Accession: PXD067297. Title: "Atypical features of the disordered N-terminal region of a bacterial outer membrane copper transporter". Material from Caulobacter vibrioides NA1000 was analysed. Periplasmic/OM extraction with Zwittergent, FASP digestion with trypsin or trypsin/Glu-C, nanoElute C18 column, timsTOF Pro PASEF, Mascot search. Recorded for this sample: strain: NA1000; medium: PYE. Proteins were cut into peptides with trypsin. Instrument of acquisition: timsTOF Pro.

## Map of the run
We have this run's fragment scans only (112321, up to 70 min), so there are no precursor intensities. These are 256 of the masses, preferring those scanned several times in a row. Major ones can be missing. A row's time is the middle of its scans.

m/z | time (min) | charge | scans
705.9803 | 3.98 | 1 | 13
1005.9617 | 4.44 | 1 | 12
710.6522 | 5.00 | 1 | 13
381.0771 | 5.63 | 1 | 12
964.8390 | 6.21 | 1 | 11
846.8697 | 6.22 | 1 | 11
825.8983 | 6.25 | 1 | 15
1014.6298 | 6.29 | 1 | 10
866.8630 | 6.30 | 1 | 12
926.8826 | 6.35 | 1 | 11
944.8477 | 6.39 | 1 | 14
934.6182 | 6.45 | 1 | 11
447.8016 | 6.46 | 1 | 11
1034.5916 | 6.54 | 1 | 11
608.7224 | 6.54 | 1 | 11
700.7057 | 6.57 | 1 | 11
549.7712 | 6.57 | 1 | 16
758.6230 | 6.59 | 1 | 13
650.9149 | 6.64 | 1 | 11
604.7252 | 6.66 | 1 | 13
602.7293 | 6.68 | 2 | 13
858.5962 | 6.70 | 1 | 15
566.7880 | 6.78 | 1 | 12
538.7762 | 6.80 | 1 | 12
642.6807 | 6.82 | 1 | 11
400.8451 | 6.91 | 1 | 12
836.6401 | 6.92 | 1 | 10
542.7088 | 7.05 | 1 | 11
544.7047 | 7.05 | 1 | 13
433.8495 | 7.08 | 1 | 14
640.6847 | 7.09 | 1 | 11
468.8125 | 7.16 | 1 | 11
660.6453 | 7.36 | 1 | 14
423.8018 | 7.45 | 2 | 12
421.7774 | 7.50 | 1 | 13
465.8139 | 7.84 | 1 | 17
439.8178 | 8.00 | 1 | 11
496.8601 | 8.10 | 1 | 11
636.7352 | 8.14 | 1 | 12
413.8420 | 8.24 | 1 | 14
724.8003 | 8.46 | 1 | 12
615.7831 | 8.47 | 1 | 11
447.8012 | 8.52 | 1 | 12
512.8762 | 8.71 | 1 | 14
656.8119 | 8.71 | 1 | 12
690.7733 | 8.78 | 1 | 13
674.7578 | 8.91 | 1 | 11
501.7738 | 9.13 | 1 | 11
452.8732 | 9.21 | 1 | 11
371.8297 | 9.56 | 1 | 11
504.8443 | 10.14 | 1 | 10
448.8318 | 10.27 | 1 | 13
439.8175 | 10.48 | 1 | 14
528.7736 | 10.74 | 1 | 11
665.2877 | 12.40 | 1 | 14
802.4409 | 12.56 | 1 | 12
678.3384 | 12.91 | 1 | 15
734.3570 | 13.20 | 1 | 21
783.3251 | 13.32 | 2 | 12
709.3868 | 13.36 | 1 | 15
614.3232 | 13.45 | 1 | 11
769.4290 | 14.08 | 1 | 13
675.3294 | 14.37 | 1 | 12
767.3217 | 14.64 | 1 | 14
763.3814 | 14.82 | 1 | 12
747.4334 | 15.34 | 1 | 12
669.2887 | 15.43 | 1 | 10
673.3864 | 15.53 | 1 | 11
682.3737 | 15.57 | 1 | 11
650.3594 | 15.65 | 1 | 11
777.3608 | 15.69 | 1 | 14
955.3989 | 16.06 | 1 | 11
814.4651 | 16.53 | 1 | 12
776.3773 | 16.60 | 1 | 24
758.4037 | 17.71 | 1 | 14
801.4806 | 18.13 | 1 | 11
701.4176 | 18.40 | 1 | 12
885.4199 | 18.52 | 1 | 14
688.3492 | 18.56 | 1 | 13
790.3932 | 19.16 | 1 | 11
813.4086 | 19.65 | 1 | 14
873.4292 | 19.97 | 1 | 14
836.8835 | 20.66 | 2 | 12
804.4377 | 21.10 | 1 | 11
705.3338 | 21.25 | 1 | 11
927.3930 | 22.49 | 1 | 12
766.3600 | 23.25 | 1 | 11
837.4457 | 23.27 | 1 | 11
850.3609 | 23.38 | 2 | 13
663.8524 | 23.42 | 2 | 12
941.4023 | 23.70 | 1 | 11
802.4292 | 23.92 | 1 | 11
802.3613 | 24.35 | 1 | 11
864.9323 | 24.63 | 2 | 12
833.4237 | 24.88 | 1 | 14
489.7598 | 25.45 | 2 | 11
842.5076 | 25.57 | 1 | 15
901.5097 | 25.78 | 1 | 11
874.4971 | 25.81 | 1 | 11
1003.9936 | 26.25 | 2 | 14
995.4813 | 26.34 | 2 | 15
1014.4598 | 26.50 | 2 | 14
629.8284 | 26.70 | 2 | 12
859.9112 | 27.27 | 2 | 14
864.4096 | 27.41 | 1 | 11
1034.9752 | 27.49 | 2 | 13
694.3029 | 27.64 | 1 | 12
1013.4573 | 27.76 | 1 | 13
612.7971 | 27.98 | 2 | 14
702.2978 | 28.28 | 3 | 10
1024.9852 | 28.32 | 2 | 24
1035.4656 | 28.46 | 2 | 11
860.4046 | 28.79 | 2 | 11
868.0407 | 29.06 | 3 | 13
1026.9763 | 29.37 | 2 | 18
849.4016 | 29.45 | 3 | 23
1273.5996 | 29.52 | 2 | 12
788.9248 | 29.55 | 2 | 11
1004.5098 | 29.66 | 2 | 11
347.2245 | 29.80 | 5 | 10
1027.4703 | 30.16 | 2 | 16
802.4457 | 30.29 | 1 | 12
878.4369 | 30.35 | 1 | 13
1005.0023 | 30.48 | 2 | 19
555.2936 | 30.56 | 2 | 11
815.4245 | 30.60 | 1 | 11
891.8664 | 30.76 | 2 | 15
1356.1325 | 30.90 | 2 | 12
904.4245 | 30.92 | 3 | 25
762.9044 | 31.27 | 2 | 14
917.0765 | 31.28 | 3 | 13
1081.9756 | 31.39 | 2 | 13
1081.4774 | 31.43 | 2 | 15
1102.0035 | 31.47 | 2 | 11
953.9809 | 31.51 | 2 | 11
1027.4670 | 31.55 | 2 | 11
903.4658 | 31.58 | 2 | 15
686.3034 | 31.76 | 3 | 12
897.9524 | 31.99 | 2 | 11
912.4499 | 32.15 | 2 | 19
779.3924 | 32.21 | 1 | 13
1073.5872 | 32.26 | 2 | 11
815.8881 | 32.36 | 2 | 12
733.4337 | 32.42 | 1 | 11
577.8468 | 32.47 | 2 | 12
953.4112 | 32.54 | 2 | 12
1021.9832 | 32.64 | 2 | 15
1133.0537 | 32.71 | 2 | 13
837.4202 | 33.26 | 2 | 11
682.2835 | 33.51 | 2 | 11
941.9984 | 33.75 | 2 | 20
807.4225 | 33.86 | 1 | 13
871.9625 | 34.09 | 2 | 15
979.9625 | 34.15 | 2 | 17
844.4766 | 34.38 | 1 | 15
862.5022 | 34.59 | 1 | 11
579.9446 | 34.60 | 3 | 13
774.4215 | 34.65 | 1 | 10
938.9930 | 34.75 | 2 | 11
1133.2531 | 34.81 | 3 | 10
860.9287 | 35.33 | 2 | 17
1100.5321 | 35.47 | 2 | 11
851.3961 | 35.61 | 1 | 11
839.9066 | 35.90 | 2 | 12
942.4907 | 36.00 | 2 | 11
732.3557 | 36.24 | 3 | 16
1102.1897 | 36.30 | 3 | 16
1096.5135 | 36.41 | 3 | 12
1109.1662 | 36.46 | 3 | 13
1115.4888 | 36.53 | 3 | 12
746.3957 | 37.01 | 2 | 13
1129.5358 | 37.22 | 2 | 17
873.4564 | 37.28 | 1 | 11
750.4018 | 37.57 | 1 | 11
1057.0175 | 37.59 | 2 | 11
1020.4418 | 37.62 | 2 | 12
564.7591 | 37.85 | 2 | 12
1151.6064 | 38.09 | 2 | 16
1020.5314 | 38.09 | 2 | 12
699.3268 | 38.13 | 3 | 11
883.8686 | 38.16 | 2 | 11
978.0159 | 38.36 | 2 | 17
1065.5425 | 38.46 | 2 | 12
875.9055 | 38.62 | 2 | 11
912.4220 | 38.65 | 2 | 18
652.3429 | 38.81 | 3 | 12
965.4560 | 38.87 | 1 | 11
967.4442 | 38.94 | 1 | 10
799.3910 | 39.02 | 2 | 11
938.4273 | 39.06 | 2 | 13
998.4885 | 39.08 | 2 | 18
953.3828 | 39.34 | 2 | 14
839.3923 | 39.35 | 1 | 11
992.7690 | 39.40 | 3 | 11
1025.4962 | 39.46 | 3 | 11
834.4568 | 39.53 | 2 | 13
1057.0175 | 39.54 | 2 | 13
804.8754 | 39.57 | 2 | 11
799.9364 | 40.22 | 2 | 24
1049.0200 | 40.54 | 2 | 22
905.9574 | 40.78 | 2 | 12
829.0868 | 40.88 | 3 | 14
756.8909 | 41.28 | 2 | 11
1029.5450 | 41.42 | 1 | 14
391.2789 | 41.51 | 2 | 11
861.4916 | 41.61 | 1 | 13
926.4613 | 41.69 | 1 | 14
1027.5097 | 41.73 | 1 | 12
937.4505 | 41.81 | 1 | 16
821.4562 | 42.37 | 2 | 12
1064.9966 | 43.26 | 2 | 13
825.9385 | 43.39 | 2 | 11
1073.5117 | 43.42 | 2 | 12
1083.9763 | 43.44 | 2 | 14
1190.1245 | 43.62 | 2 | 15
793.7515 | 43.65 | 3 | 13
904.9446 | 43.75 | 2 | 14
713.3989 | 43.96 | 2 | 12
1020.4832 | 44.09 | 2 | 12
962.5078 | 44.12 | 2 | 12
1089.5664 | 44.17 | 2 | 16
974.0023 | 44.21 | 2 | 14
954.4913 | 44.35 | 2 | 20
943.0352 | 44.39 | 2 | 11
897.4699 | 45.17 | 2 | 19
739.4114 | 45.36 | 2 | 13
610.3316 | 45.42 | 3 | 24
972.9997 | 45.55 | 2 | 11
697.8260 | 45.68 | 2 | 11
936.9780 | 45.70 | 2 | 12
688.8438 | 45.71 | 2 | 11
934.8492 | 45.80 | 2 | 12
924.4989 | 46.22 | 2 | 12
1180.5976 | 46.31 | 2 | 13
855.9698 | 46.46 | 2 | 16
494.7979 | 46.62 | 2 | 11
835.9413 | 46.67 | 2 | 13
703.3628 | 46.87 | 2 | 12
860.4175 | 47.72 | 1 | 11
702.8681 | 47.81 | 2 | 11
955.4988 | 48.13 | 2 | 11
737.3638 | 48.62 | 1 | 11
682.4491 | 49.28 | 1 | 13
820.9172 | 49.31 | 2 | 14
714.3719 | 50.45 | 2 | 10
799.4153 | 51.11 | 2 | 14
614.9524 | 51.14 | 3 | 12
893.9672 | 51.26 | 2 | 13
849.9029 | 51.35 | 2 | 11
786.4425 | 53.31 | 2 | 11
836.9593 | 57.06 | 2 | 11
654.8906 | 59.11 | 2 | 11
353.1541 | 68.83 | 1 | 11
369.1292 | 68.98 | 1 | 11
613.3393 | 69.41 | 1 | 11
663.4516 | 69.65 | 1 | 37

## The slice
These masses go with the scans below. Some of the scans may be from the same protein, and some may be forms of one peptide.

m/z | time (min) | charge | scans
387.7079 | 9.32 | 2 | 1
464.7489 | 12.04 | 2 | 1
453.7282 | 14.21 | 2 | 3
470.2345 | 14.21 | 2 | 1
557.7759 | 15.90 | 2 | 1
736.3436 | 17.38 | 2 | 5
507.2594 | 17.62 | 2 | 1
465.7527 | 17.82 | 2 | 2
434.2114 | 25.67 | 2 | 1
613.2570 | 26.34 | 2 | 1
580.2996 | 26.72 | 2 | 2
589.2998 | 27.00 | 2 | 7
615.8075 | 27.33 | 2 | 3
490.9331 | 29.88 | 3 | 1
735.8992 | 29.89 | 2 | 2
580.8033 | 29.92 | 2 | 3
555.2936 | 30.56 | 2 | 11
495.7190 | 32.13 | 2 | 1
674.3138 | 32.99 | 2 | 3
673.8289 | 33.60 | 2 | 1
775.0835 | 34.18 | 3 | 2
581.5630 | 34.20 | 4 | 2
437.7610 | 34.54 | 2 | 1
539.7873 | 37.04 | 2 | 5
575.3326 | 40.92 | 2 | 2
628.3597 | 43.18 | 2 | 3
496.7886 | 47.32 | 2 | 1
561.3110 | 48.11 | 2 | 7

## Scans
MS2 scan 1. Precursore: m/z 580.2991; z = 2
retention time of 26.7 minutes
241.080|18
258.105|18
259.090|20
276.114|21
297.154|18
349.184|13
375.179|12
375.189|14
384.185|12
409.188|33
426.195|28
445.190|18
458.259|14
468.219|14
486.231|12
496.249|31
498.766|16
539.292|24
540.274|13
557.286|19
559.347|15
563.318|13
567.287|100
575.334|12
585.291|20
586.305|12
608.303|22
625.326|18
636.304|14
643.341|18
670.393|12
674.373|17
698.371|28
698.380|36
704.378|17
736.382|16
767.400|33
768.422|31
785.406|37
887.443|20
Assignment: AAQGASVISVQE
Estimated confidence: 0.80
Protein: Probable branched-chain-amino-acid aminotransferase (CCNA_01818, A0A0H3CAD9), if the peptide is right
Matched peaks: y2+ at 276.11 | y3+ at 375.19 | y6+ at 674.37 | b6+ at 486.23 | b7+ at 585.29 | b8+ at 698.38 | b9+ at 785.41 | y2-H2O+ at 258.11 | y2-NH3+ at 259.09 | y4-NH3+ at 445.19 | y5-H2O+ at 557.29 | b6-H2O+ at 468.22 | b7-H2O+ at 567.29 | b9-H2O+ at 767.40

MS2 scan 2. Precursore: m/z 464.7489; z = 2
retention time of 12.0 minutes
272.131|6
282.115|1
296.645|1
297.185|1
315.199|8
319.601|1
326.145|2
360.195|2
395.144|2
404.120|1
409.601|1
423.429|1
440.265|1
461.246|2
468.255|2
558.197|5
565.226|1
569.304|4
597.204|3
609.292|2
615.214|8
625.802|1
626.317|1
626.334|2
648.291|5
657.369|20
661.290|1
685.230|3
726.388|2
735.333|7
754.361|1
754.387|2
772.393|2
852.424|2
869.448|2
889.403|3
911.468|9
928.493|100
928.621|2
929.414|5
Assignment: RDPVTGQR
Estimated confidence: 0.99
Protein: PKHD-type hydroxylase CC_0027 (CC_0027, Q9AC39)
Matched peaks: y3+ at 360.20 | y4+ at 461.25 | y6+ at 657.37 | y7+ at 772.39 | b2+ at 272.13 | b4+ at 468.26 | b5+ at 569.30 | b6+ at 626.32 | b7+ at 754.39 | b6-NH3+ at 609.29 | a7+ at 726.39 | precursor+ at 928.49

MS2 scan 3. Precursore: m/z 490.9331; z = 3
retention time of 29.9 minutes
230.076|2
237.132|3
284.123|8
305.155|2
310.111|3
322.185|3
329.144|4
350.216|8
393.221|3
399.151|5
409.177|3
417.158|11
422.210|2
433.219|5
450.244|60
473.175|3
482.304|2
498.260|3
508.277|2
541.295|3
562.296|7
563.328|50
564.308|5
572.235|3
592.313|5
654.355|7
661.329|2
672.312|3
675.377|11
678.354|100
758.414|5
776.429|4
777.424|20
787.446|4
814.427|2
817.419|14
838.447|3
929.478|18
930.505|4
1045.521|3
Assignment: LVVNDLYGDHVVK
Estimated confidence: 0.85
Protein: PKHD-type hydroxylase CC_0027 (CC_0027, Q9AC39)
Matched peaks: y4+ at 482.30 | y6+ at 654.36 | y7+ at 817.42 | y8+ at 930.51 | y9+ at 1045.52 | b5+ at 541.30

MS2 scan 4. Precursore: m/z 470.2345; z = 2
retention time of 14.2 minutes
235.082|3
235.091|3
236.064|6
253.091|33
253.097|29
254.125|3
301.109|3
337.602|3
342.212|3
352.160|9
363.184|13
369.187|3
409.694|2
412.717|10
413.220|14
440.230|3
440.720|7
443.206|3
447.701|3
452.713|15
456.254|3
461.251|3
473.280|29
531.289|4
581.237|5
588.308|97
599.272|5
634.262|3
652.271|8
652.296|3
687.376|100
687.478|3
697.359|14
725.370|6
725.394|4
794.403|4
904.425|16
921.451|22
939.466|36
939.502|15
Assignment: DHVDNAIR
Estimated confidence: 0.99
Protein: PKHD-type hydroxylase CC_0027 (CC_0027, Q9AC39)
Matched peaks: y4+ at 473.28 | y5+ at 588.31 | y6+ at 687.38 | y7++ at 412.72 | b2+ at 253.09 | b3+ at 352.16 | b5+ at 581.24 | b6+ at 652.27 | y3-NH3+ at 342.21 | y4-NH3+ at 456.25 | b2-H2O+ at 235.08 | b6-H2O+ at 634.26 | precursor+ at 939.47

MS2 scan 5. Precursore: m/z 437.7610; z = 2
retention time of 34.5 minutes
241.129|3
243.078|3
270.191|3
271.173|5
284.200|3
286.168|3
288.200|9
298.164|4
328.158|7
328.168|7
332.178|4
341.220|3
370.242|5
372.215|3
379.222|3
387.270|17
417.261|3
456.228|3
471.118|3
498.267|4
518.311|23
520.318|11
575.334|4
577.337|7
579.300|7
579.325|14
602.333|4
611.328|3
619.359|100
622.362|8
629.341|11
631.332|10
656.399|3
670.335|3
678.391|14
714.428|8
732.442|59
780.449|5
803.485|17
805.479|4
Assignment: AALTMVLR
Estimated confidence: 0.99
Protein: Probable branched-chain-amino-acid aminotransferase (CCNA_01818, A0A0H3CAD9)
Matched peaks: y2+ at 288.20 | y3+ at 387.27 | y4+ at 518.31 | y5+ at 619.36 | y6+ at 732.44 | y7+ at 803.49 | y2-H2O+ at 270.19 | y2-NH3+ at 271.17 | y3-NH3+ at 370.24 | y5-NH3+ at 602.33 | y6-H2O+ at 714.43

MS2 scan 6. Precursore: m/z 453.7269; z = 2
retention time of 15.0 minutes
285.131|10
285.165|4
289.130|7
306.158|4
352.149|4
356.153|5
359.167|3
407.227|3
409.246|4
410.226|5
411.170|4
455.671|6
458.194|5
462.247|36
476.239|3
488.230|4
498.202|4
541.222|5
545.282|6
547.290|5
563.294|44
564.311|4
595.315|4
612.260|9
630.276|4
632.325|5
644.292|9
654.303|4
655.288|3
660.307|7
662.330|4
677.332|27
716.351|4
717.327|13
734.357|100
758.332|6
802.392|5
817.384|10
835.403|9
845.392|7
Assignment: ATGNTGVMR
Estimated confidence: 0.99
Protein: S-(hydroxymethyl)glutathione dehydrogenase (CCNA_02601, A0A0H3CCJ0)
Matched peaks: y2+ at 306.16 | y4+ at 462.25 | y5+ at 563.29 | y6+ at 677.33 | y7+ at 734.36 | y8+ at 835.40 | y2-NH3+ at 289.13 | y5-H2O+ at 545.28 | y6-NH3+ at 660.31 | y7-H2O+ at 716.35 | y7-NH3+ at 717.33 | y7-NH3++ at 359.17

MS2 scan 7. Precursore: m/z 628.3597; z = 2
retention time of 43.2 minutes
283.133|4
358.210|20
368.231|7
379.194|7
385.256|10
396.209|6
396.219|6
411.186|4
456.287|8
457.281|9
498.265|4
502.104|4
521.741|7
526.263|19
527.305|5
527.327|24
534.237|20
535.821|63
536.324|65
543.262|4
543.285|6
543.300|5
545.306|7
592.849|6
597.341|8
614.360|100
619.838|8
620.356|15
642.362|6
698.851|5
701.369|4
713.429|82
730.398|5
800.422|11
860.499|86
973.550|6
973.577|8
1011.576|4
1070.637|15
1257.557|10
Assignment: ANPLFVSAALPR
Estimated confidence: 0.99
Protein: PKHD-type hydroxylase CC_0027 (CC_0027, Q9AC39)
Matched peaks: y3+ at 385.26 | y4+ at 456.29 | y5+ at 527.33 | y6+ at 614.36 | y7+ at 713.43 | y8+ at 860.50 | y9+ at 973.58 | y10+ at 1070.64 | y10++ at 535.82 | y11++ at 592.85 | b4+ at 396.22 | b5+ at 543.29 | b6+ at 642.36 | b8+ at 800.42 | y3-NH3+ at 368.23 | y6-NH3+ at 597.34 | y10-NH3++ at 527.31 | b4-NH3+ at 379.19 | b5-NH3+ at 526.26 | precursor-NH3++ at 619.84 | int(PLF) at 358.21 | int(PLFV) at 457.28 | y10++ 13C at 536.32

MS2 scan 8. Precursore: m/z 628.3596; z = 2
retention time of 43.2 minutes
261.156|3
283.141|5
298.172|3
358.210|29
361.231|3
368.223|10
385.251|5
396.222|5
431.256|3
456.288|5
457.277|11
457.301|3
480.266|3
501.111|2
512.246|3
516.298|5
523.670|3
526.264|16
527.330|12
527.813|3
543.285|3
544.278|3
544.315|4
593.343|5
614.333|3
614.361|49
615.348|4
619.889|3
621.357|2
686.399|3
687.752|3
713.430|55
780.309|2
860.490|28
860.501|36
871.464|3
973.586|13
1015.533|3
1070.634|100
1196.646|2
The same precursor as scan 7 and at about the same time. Shared peaks include that scan's y3+, y4+, y5+, y6+, y7+, y8+, y9+ and y10+.
Assignment: ANPLFVSAALPR
Estimated confidence: 0.99
Protein: PKHD-type hydroxylase CC_0027 (CC_0027, Q9AC39)
Matched peaks: y3+ at 385.25 | y4+ at 456.29 | y5+ at 527.33 | y6+ at 614.36 | y7+ at 713.43 | y8+ at 860.50 | y9+ at 973.59 | y10+ at 1070.63 | b3+ at 283.14 | b4+ at 396.22 | b5+ at 543.29 | b9+ at 871.46 | y3-NH3+ at 368.22 | b5-NH3+ at 526.26 | int(PLF) at 358.21 | int(PLFV) at 457.28 | int(PLFVS) at 544.32 | int(PLFVSA) at 615.35

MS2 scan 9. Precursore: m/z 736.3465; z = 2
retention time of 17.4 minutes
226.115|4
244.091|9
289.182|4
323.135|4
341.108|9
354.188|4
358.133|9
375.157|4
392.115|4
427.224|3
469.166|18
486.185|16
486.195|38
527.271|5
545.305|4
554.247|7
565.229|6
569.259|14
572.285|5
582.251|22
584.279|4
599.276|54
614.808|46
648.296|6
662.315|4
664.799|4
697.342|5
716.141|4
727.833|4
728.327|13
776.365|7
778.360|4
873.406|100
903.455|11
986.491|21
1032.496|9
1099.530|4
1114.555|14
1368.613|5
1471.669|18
Assignment: NNEQLPQDSAEAR
Estimated confidence: 0.90
Protein: PKHD-type hydroxylase CC_0027 (CC_0027, Q9AC39)
Matched peaks: y6+ at 648.30 | y7+ at 776.37 | y8+ at 873.41 | y9+ at 986.49 | y10+ at 1114.56 | b3+ at 358.13 | b4+ at 486.20 | b5+ at 599.28 | b3-NH3+ at 341.11 | b4-NH3+ at 469.17 | b5-NH3+ at 582.25 | precursor-NH3++ at 727.83 | int(NE) at 244.09

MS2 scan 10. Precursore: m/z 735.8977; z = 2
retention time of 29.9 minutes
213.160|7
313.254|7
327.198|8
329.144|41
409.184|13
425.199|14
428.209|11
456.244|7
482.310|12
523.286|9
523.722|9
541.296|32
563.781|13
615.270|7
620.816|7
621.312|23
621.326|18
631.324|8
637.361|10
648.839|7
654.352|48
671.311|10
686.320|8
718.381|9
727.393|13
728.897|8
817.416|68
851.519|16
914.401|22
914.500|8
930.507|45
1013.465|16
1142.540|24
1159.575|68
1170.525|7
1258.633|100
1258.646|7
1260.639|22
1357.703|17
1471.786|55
The same neutral mass as scan 3, at another charge and at about the same time. Recurring here: that scan's b5+, y4+, y6+, y7+ and y8+.
Assignment: LVVNDLYGDHVVK
Estimated confidence: 0.99
Protein: PKHD-type hydroxylase CC_0027 (CC_0027, Q9AC39)
Matched peaks: y4+ at 482.31 | y6+ at 654.35 | y7+ at 817.42 | y8+ at 930.51 | y10+ at 1159.58 | y11+ at 1258.65 | y12+ at 1357.70 | b2+ at 213.16 | b5+ at 541.30 | b10++ at 563.78 | y10-NH3+ at 1142.54 | y11-H2O++ at 620.82 | y11-NH3++ at 621.31 | b5-H2O+ at 523.29 | b6-NH3+ at 637.36 | precursor-NH3++ at 727.39 | int(VND) at 329.14 | int(GDHV) at 409.18

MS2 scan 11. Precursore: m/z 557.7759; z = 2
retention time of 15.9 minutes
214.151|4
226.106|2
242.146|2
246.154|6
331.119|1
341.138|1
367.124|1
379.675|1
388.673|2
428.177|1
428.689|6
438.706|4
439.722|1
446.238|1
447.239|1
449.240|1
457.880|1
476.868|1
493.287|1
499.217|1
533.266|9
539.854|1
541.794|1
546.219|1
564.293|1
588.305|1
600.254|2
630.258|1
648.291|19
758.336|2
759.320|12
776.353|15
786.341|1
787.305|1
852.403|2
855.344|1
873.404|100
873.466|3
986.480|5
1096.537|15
Against scan 9, this peptide measures about 357.14 Da lighter. The peaks in common include that scan's y6+, y7+, y8+ and y9+.
Assignment: QLPQDSAEAR
Estimated confidence: 0.99
Protein: PKHD-type hydroxylase CC_0027 (CC_0027, Q9AC39)
Matched peaks: y2+ at 246.15 | y4+ at 446.24 | y5+ at 533.27 | y6+ at 648.29 | y7+ at 776.35 | y7++ at 388.67 | y8+ at 873.40 | y9+ at 986.48 | b2+ at 242.15 | y7-H2O+ at 758.34 | y7-NH3+ at 759.32 | y7-H2O++ at 379.68 | y8-NH3++ at 428.69 | b4-H2O+ at 449.24 | a2+ at 214.15 | int(PQDS) at 428.18

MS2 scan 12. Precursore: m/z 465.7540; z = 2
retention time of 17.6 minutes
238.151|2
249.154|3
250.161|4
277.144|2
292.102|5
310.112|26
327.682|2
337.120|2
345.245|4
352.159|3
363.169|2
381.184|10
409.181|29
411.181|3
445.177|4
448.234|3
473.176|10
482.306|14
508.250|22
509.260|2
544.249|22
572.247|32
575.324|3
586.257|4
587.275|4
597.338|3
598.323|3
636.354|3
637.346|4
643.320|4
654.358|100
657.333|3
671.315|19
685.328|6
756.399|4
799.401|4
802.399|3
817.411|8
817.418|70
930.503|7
Relative to scan 3, this peptide measures about 540.28 Da lighter. Recurring here: scan 3's y4+, y6+ and y7+.
Assignment: LYGDHVVK
Estimated confidence: 0.99
Protein: PKHD-type hydroxylase CC_0027 (CC_0027, Q9AC39)
Matched peaks: y3+ at 345.25 | y4+ at 482.31 | y5+ at 597.34 | y6+ at 654.36 | y6++ at 327.68 | y7+ at 817.42 | b5+ at 586.26 | b6+ at 685.33 | y6-H2O+ at 636.35 | y7-H2O+ at 799.40 | a6+ at 657.33 | precursor+ at 930.50 | int(GDH) at 310.11 | int(DHV) at 352.16 | int(GDHV) at 409.18 | int(YGDH) at 473.18

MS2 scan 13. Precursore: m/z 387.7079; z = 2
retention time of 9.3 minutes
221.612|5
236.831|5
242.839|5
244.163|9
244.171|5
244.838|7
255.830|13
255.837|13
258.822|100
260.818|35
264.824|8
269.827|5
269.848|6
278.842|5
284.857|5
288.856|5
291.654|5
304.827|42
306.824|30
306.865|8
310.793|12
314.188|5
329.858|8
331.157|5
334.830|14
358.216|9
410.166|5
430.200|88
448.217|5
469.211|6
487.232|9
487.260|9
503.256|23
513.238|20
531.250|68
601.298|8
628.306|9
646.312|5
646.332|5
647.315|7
Assignment: unassigned

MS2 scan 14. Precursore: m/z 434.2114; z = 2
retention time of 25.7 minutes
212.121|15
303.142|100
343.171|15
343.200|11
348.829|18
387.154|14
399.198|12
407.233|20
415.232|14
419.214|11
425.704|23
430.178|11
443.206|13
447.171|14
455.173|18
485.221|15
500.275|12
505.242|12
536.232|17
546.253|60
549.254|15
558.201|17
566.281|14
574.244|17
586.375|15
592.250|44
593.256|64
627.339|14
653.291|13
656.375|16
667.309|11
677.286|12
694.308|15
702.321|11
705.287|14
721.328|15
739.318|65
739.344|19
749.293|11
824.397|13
Assignment: KFGMTHF
Estimated confidence: 0.90
Protein: S-(hydroxymethyl)glutathione dehydrogenase (CCNA_02601, A0A0H3CCJ0)
Matched peaks: y2+ at 303.14 | y5+ at 592.25 | y6+ at 739.32 | y5-H2O+ at 574.24 | precursor-NH3++ at 425.70

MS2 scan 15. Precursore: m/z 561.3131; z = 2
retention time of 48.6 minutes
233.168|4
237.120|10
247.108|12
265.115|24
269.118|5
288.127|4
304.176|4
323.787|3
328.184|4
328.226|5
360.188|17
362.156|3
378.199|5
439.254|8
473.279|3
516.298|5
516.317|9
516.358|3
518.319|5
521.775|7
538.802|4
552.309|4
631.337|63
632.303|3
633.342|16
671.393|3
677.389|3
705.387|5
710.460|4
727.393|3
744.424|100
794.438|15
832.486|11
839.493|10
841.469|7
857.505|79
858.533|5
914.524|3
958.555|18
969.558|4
Assignment: YTLLDVIRE
Estimated confidence: 0.99
Protein: Probable branched-chain-amino-acid aminotransferase (CCNA_01818, A0A0H3CAD9)
Matched peaks: y4+ at 516.32 | y5+ at 631.34 | y6+ at 744.42 | y7+ at 857.51 | y8+ at 958.56 | b2+ at 265.12 | b3+ at 378.20 | b6+ at 705.39 | y6-NH3+ at 727.39 | y7-H2O+ at 839.49 | b2-H2O+ at 247.11 | b3-H2O+ at 360.19 | b4-H2O+ at 473.28 | a2+ at 237.12 | a6+ at 677.39 | precursor-H2O++ at 552.31 | int(LDV) at 328.18

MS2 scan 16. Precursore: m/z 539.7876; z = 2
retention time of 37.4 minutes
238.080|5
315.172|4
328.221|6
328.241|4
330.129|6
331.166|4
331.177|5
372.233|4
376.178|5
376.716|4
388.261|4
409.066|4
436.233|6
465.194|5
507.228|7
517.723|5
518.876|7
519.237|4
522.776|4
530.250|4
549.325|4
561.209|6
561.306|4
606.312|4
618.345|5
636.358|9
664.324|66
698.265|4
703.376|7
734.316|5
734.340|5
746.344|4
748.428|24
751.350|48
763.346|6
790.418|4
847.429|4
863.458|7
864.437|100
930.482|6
Assignment: TILSPMFNR
Estimated confidence: 0.99
Protein: PKHD-type hydroxylase CC_0027 (CC_0027, Q9AC39)
Matched peaks: y3+ at 436.23 | y5+ at 664.32 | y6+ at 751.35 | y6++ at 376.18 | y7+ at 864.44 | b3+ at 328.22 | b7+ at 790.42 | y6-NH3+ at 734.34 | y7-NH3+ at 847.43

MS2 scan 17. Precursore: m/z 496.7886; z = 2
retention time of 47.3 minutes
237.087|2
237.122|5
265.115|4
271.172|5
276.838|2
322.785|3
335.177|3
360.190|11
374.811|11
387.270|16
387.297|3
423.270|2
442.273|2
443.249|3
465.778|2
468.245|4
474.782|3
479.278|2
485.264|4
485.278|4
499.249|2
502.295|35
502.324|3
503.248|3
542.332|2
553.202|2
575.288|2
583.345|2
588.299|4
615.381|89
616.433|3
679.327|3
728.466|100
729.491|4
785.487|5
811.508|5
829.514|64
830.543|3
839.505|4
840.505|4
Relative to scan 15, this peptide measures about 129.05 Da lighter. Recurring here: that scan's b2+. Moved by the same mass: scan 15's y4+ to 387.27 (y3+ here), y5+ to 502.30 (y4+ here), y6+ to 615.38 (y5+ here), y7+ to 728.47 (y6+ here), y8+ to 829.51 (y7+ here).
Assignment: YTLLDVIR
Estimated confidence: 0.99
Protein: Probable branched-chain-amino-acid aminotransferase (CCNA_01818, A0A0H3CAD9)
Matched peaks: y3+ at 387.27 | y4+ at 502.30 | y5+ at 615.38 | y6+ at 728.47 | y7+ at 829.51 | b2+ at 265.12 | y2-NH3+ at 271.17 | y4-NH3+ at 485.28 | y7-H2O+ at 811.51 | b3-H2O+ at 360.19 | b5-H2O+ at 588.30 | a2+ at 237.12 | int(TLLD) at 443.25

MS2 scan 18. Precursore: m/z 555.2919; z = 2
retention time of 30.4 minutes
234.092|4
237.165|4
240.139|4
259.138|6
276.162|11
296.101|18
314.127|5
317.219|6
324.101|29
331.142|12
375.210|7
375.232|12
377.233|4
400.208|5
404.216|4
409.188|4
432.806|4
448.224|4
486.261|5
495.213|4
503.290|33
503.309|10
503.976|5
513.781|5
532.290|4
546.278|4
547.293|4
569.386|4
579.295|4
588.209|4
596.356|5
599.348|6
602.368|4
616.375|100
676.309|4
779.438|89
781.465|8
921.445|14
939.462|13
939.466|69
Assignment: GLC(+57.02)YLQVTR
Estimated confidence: 0.99
Protein: Probable branched-chain-amino-acid aminotransferase (CCNA_01818, A0A0H3CAD9)
Matched peaks: y2+ at 276.16 | y3+ at 375.23 | y4+ at 503.29 | y5+ at 616.38 | y6+ at 779.44 | y7+ at 939.47 | b3+ at 331.14 | y2-NH3+ at 259.14 | y4-NH3+ at 486.26 | y5-NH3+ at 599.35 | y7-H2O+ at 921.45 | precursor-H2O++ at 546.28 | int(C(+57.02)Y) at 324.10

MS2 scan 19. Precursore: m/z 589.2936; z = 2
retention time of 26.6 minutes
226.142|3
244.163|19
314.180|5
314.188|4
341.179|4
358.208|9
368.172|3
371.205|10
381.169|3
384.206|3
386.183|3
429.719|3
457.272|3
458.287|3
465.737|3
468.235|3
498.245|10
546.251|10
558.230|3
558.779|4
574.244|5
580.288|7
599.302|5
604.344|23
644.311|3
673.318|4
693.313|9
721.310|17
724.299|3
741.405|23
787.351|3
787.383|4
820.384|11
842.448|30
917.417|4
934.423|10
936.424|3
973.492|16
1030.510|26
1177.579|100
Assignment: FGMTHFVNPK
Estimated confidence: 0.99
Protein: S-(hydroxymethyl)glutathione dehydrogenase (CCNA_02601, A0A0H3CCJ0)
Matched peaks: y2+ at 244.16 | y3+ at 358.21 | y4+ at 457.27 | y5+ at 604.34 | y6+ at 741.41 | y6++ at 371.21 | y7+ at 842.45 | y8+ at 973.49 | y9+ at 1030.51 | b5+ at 574.24 | b6+ at 721.31 | b7+ at 820.38 | b8+ at 934.42 | y3-NH3+ at 341.18 | a5+ at 546.25 | a6+ at 693.31 | precursor-H2O++ at 580.29 | precursor+ at 1177.58 | int(THF-H2O) at 368.17 | int(THF) at 386.18 | int(HFVN) at 498.25

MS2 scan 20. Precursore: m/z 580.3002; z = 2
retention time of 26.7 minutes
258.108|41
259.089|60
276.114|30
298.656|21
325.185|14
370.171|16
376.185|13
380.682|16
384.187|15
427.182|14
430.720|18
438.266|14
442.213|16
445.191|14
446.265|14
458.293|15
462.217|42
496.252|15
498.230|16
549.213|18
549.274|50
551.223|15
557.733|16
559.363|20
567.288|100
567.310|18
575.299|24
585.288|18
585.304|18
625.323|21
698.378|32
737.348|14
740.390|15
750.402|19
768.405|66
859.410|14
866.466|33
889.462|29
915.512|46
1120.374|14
Assignment: AAQGASVISVQE
Estimated confidence: 0.80
Protein: Probable branched-chain-amino-acid aminotransferase (CCNA_01818, A0A0H3CAD9), if the peptide is right
Matched peaks: y2+ at 276.11 | y4+ at 462.22 | y5+ at 575.30 | y9+ at 889.46 | b7+ at 585.30 | b8+ at 698.38 | y2-H2O+ at 258.11 | y2-NH3+ at 259.09 | y4-NH3+ at 445.19 | b7-H2O+ at 567.29 | b10-H2O+ at 866.47

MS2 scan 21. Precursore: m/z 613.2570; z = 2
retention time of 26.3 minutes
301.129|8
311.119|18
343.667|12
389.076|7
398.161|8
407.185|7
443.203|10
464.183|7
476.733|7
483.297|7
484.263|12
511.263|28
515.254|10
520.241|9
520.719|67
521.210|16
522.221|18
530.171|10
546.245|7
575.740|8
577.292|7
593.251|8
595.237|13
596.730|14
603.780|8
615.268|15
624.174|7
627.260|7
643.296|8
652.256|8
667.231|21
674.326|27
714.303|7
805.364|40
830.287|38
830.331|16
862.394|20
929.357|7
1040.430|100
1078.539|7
Assignment: GQPIYHYMGC(+57.02)
Estimated confidence: 0.80
Protein: S-(hydroxymethyl)glutathione dehydrogenase (CCNA_02601, A0A0H3CCJ0), if the peptide is right
Matched peaks: y4+ at 530.17 | y5+ at 667.23 | y6+ at 830.29 | y8+ at 1040.43 | y8++ at 520.72 | int(PIYH) at 511.26 | int(PIYHY) at 674.33 | int(PIYHYM) at 805.36

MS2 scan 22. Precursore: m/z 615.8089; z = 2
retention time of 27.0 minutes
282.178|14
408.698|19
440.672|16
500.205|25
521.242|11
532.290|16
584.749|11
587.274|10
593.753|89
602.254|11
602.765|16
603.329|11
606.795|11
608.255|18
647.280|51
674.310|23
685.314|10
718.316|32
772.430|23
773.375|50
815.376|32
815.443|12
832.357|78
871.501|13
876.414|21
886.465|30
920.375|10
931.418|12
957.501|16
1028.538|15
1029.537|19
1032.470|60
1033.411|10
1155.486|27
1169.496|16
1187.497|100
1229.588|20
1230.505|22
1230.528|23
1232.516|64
Assignment: VVTVNAFGSHAE
Estimated confidence: 0.99
Protein: Quinone oxidoreductase (CCNA_01640, A0A0H3C737)
Matched peaks: y5+ at 500.21 | y6+ at 647.28 | y7+ at 718.32 | y8+ at 832.36 | y9+ at 931.42 | y10+ at 1032.47 | b3-H2O+ at 282.18 | precursor-H2O++ at 606.80

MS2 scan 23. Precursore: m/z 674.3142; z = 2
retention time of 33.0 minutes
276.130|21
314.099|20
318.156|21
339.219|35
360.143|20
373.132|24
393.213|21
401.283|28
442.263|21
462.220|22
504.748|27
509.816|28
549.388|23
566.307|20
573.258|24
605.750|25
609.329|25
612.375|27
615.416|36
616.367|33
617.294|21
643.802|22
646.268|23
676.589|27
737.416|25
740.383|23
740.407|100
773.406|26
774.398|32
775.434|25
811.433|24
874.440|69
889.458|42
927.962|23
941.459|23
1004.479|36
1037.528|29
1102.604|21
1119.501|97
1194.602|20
Assignment: DLDDDC(+57.02)NVLLR
Estimated confidence: 0.90
Protein: NAD-dependent oxidoreductase (CCNA_01702, A0A0H3C8L5)
Matched peaks: y3+ at 401.28 | y7+ at 889.46 | y8+ at 1004.48 | y9+ at 1119.50

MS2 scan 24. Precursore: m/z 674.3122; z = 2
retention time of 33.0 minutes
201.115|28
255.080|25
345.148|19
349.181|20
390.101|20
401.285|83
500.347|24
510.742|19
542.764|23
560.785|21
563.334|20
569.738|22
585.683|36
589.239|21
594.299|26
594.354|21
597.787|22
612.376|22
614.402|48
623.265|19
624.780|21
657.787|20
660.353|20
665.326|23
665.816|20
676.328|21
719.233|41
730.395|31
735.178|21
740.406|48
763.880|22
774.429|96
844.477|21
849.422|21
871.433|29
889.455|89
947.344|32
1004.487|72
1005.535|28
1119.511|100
The same precursor as scan 23 and at about the same time. The peaks in common include scan 23's y3+, y7+, y8+ and y9+.
Assignment: DLDDDC(+57.02)NVLLR
Estimated confidence: 0.99
Protein: NAD-dependent oxidoreductase (CCNA_01702, A0A0H3C8L5)
Matched peaks: y3+ at 401.29 | y4+ at 500.35 | y5+ at 614.40 | y6+ at 774.43 | y7+ at 889.46 | y8+ at 1004.49 | y9+ at 1119.51 | b8+ at 947.34 | y7-H2O+ at 871.43

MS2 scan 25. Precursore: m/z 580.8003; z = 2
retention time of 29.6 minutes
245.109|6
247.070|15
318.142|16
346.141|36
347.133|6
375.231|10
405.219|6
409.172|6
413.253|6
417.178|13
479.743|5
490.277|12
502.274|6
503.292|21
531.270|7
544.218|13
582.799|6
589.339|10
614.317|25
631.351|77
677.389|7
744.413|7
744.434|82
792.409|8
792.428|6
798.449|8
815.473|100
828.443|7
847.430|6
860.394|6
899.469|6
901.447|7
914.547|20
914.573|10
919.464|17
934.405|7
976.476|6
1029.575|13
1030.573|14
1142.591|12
Assignment: MDVAIQQLSR
Estimated confidence: 0.90
Protein: PKHD-type hydroxylase CC_0027 (CC_0027, Q9AC39)
Matched peaks: y3+ at 375.23 | y4+ at 503.29 | y5+ at 631.35 | y6+ at 744.43 | y7+ at 815.47 | y8+ at 914.55 | y9+ at 1029.58 | b2+ at 247.07 | b3+ at 346.14 | b4+ at 417.18 | b8+ at 899.47 | y5-NH3+ at 614.32 | y7-NH3+ at 798.45 | a3+ at 318.14 | y9+ 13C at 1030.57

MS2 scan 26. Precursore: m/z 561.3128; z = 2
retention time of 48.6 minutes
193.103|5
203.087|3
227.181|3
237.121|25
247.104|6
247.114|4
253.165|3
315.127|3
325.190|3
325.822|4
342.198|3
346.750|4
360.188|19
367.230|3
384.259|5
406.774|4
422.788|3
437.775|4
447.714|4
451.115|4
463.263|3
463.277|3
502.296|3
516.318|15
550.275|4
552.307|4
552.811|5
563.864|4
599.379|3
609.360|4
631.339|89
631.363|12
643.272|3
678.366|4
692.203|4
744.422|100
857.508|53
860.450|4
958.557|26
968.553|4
The same precursor as scan 15 and at about the same time. Shared peaks include that scan's y4+, y5+, y6+, y7+ and y8+.
Assignment: YTLLDVIRE
Estimated confidence: 0.99
Protein: Probable branched-chain-amino-acid aminotransferase (CCNA_01818, A0A0H3CAD9)
Matched peaks: y4+ at 516.32 | y5+ at 631.34 | y6+ at 744.42 | y7+ at 857.51 | y8+ at 958.56 | b2-H2O+ at 247.10 | b3-H2O+ at 360.19 | a2+ at 237.12 | precursor-H2O++ at 552.31 | precursor-H2O++ 13C at 552.81

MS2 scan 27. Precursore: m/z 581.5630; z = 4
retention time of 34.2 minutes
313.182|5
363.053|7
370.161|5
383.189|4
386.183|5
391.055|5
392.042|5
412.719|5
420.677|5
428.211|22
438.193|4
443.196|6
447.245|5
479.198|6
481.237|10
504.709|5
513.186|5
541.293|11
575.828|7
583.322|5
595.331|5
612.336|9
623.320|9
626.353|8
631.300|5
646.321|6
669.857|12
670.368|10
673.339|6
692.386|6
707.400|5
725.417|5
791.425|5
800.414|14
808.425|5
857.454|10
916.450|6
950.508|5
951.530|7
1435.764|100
Assignment: LAAGDAILYPSTSLHHVTTVTR
Estimated confidence: 0.90
Protein: PKHD-type hydroxylase CC_0027 (CC_0027, Q9AC39)
Matched peaks: y8+ at 950.51 | y10++ at 575.83 | y11++ at 626.35 | y12++ at 669.86 | y13+ at 1435.76 | b4+ at 313.18 | b5+ at 428.21 | b7+ at 612.34 | b8+ at 725.42 | b6-H2O+ at 481.24 | b8-H2O+ at 707.40

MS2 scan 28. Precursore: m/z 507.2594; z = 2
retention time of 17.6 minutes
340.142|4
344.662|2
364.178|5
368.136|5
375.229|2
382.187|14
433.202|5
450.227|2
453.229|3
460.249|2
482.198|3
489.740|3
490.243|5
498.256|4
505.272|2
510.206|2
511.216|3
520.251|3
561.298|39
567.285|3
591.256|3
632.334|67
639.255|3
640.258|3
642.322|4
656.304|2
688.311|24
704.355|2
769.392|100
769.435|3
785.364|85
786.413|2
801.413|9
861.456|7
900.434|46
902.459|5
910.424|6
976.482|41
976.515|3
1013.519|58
Assignment: LMHAGESIR
Estimated confidence: 0.99
Protein: S-(hydroxymethyl)glutathione dehydrogenase (CCNA_02601, A0A0H3CCJ0)
Matched peaks: y5+ at 561.30 | y6+ at 632.33 | y7+ at 769.39 | y8+ at 900.43 | b3+ at 382.19 | b4+ at 453.23 | b3-H2O+ at 364.18 | precursor-H2O++ at 498.26 | precursor+ at 1013.52 | int(MHA) at 340.14

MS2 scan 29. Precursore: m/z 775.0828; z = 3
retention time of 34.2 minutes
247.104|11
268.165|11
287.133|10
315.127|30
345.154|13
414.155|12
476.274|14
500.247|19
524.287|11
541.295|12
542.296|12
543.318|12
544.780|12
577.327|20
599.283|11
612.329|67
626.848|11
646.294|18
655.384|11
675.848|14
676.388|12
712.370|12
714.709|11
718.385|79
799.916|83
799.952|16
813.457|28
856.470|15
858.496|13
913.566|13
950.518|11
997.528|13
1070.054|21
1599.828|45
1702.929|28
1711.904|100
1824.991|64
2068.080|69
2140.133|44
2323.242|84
Assignment: LAAGDAILYPSTSLHHVTTVTR
Estimated confidence: 0.99
Protein: PKHD-type hydroxylase CC_0027 (CC_0027, Q9AC39)
Matched peaks: y4+ at 476.27 | y5+ at 577.33 | y6+ at 676.39 | y7+ at 813.46 | y8+ at 950.52 | y13++ at 718.39 | y14++ at 799.92 | y15+ at 1711.90 | y15++ at 856.47 | y16+ at 1824.99 | y19+ at 2068.08 | y20++ at 1070.05 | b7+ at 612.33 | y18-NH3++ at 997.53 | precursor+ at 2323.24 | int(AAGD) at 315.13

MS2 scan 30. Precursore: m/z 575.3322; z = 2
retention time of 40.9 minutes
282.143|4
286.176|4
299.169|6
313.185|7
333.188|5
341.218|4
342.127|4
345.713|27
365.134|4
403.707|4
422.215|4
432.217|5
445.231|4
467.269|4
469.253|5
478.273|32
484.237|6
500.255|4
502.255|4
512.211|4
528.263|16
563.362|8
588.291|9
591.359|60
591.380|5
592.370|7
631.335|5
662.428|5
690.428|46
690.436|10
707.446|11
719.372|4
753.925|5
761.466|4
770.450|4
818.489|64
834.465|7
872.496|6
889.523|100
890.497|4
Assignment: HVGAIIVQALE
Estimated confidence: 0.95
Protein: PKHD-type hydroxylase CC_0027 (CC_0027, Q9AC39)
Matched peaks: b5+ at 478.27 | b6+ at 591.36 | b7+ at 690.43 | b7++ at 345.71 | b8+ at 818.49 | b9+ at 889.52 | b9-NH3+ at 872.50 | a6+ at 563.36 | a7+ at 662.43 | int(VQA) at 299.17 | int(QAL) at 313.19 | int(IVQ) at 341.22

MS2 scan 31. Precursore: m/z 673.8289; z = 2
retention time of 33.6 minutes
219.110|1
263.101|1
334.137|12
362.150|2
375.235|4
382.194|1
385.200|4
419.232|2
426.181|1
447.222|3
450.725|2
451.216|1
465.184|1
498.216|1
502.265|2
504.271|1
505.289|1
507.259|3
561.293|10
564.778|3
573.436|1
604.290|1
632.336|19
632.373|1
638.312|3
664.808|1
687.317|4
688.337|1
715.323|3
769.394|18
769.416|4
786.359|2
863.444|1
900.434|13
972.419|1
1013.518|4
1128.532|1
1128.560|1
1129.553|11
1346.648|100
Relative to scan 28, this peptide measures about 333.14 Da heavier. The peaks in common include that scan's y5+, y6+, y7+ and y8+. Moved by the same mass: that scan's b3+ to 715.32 (b6+ here), b4+ to 786.36 (b7+ here).
Assignment: AFDLMHAGESIR
Estimated confidence: 0.99
Protein: S-(hydroxymethyl)glutathione dehydrogenase (CCNA_02601, A0A0H3CCJ0)
Matched peaks: y3+ at 375.24 | y4+ at 504.27 | y5+ at 561.29 | y6+ at 632.34 | y7+ at 769.39 | y7++ at 385.20 | y8+ at 900.43 | y8++ at 450.73 | y9+ at 1013.52 | y9++ at 507.26 | y10+ at 1128.56 | y10++ at 564.78 | y11++ at 638.31 | b2+ at 219.11 | b3+ at 334.14 | b4+ at 447.22 | b6+ at 715.32 | b7+ at 786.36 | b9+ at 972.42 | precursor+ at 1346.65 | int(FD) at 263.10

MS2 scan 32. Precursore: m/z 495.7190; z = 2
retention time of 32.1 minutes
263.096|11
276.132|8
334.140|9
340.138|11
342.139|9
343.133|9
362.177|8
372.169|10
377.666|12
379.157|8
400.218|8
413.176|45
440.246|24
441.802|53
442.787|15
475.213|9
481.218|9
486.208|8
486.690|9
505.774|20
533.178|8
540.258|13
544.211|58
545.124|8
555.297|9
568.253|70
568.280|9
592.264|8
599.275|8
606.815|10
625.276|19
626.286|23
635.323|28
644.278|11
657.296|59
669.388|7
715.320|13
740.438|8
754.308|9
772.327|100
Relative to scan 31, the neutral mass is about 356.22 Da lighter. Shared peaks include scan 31's b3+ and b6+. Moved by the same mass: scan 31's y7+ to 413.18 (y4+ here), y8+ to 544.21 (y5+ here), y9+ to 657.30 (y6+ here), y10+ to 772.33 (y7+ here).
Assignment: AFDLMHAGE
Estimated confidence: 0.99
Protein: S-(hydroxymethyl)glutathione dehydrogenase (CCNA_02601, A0A0H3CCJ0)
Matched peaks: y4+ at 413.18 | y5+ at 544.21 | y6+ at 657.30 | y7+ at 772.33 | b3+ at 334.14 | b6+ at 715.32 | y7-H2O+ at 754.31 | y7-H2O++ at 377.67

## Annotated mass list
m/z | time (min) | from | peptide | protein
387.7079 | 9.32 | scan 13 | unknown | -
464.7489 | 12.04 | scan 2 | RDPVTGQR | CC_0027
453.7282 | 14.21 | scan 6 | ATGNTGVMR | S-(hydroxymethyl)glutathione dehydrogenase (A0A0H3CCJ0)
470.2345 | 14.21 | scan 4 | DHVDNAIR | CC_0027
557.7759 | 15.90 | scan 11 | QLPQDSAEAR | CC_0027
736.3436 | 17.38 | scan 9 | NNEQLPQDSAEAR | CC_0027
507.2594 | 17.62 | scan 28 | LMHAGESIR | S-(hydroxymethyl)glutathione dehydrogenase (A0A0H3CCJ0)
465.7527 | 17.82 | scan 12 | LYGDHVVK | CC_0027
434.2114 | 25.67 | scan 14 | KFGMTHF | S-(hydroxymethyl)glutathione dehydrogenase (A0A0H3CCJ0)
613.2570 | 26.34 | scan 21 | GQPIYHYMGC(+57.02) (uncertain) | S-(hydroxymethyl)glutathione dehydrogenase (A0A0H3CCJ0), if the peptide is right
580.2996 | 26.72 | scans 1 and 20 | AAQGASVISVQE (uncertain) | Probable branched-chain-amino-acid aminotransferase (A0A0H3CAD9), if the peptide is right
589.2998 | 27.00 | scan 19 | FGMTHFVNPK | S-(hydroxymethyl)glutathione dehydrogenase (A0A0H3CCJ0)
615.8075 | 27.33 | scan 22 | VVTVNAFGSHAE | Quinone oxidoreductase (A0A0H3C737)
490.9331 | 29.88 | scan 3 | LVVNDLYGDHVVK | CC_0027
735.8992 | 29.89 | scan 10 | LVVNDLYGDHVVK | CC_0027
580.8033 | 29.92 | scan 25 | MDVAIQQLSR | CC_0027
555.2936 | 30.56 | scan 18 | GLC(+57.02)YLQVTR | Probable branched-chain-amino-acid aminotransferase (A0A0H3CAD9)
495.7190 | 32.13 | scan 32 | AFDLMHAGE | S-(hydroxymethyl)glutathione dehydrogenase (A0A0H3CCJ0)
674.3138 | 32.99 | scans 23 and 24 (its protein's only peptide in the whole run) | DLDDDC(+57.02)NVLLR | NAD-dependent oxidoreductase (A0A0H3C8L5) (rests on one peptide)
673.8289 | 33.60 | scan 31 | AFDLMHAGESIR | S-(hydroxymethyl)glutathione dehydrogenase (A0A0H3CCJ0)
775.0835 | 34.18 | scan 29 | LAAGDAILYPSTSLHHVTTVTR | CC_0027
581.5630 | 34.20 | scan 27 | LAAGDAILYPSTSLHHVTTVTR | CC_0027
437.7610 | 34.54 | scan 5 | AALTMVLR | Probable branched-chain-amino-acid aminotransferase (A0A0H3CAD9)
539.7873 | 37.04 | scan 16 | TILSPMFNR | CC_0027
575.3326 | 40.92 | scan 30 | HVGAIIVQALE | CC_0027
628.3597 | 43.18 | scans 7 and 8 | ANPLFVSAALPR | CC_0027
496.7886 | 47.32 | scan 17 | YTLLDVIR | Probable branched-chain-amino-acid aminotransferase (A0A0H3CAD9)
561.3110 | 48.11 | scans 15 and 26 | YTLLDVIRE | Probable branched-chain-amino-acid aminotransferase (A0A0H3CAD9)

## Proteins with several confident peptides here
- Scans 2, 3, 4, 7, 8, 9, 10, 11, 12, 16, 25, 27, 29 and 30: 11 peptides of PKHD-type hydroxylase CC_0027 (CC_0027, Q9AC39). These scans cover residues 42-86, 95-110, 132-166 and 192-201 of its 227 residues.
- Scans 5, 15, 17, 18 and 26: 4 peptides of Probable branched-chain-amino-acid aminotransferase (CCNA_01818, A0A0H3CAD9). These scans cover residues 69-76, 87-95 and 213-221 of its 287 residues. Scans 1 and 20 may belong here too.
- Scans 6, 14, 19, 28, 31 and 32: 6 peptides of S-(hydroxymethyl)glutathione dehydrogenase (CCNA_02601, A0A0H3CCJ0). These scans cover residues 229-239, 263-271 and 353-364 of its 369 residues. Scan 21 may belong here too.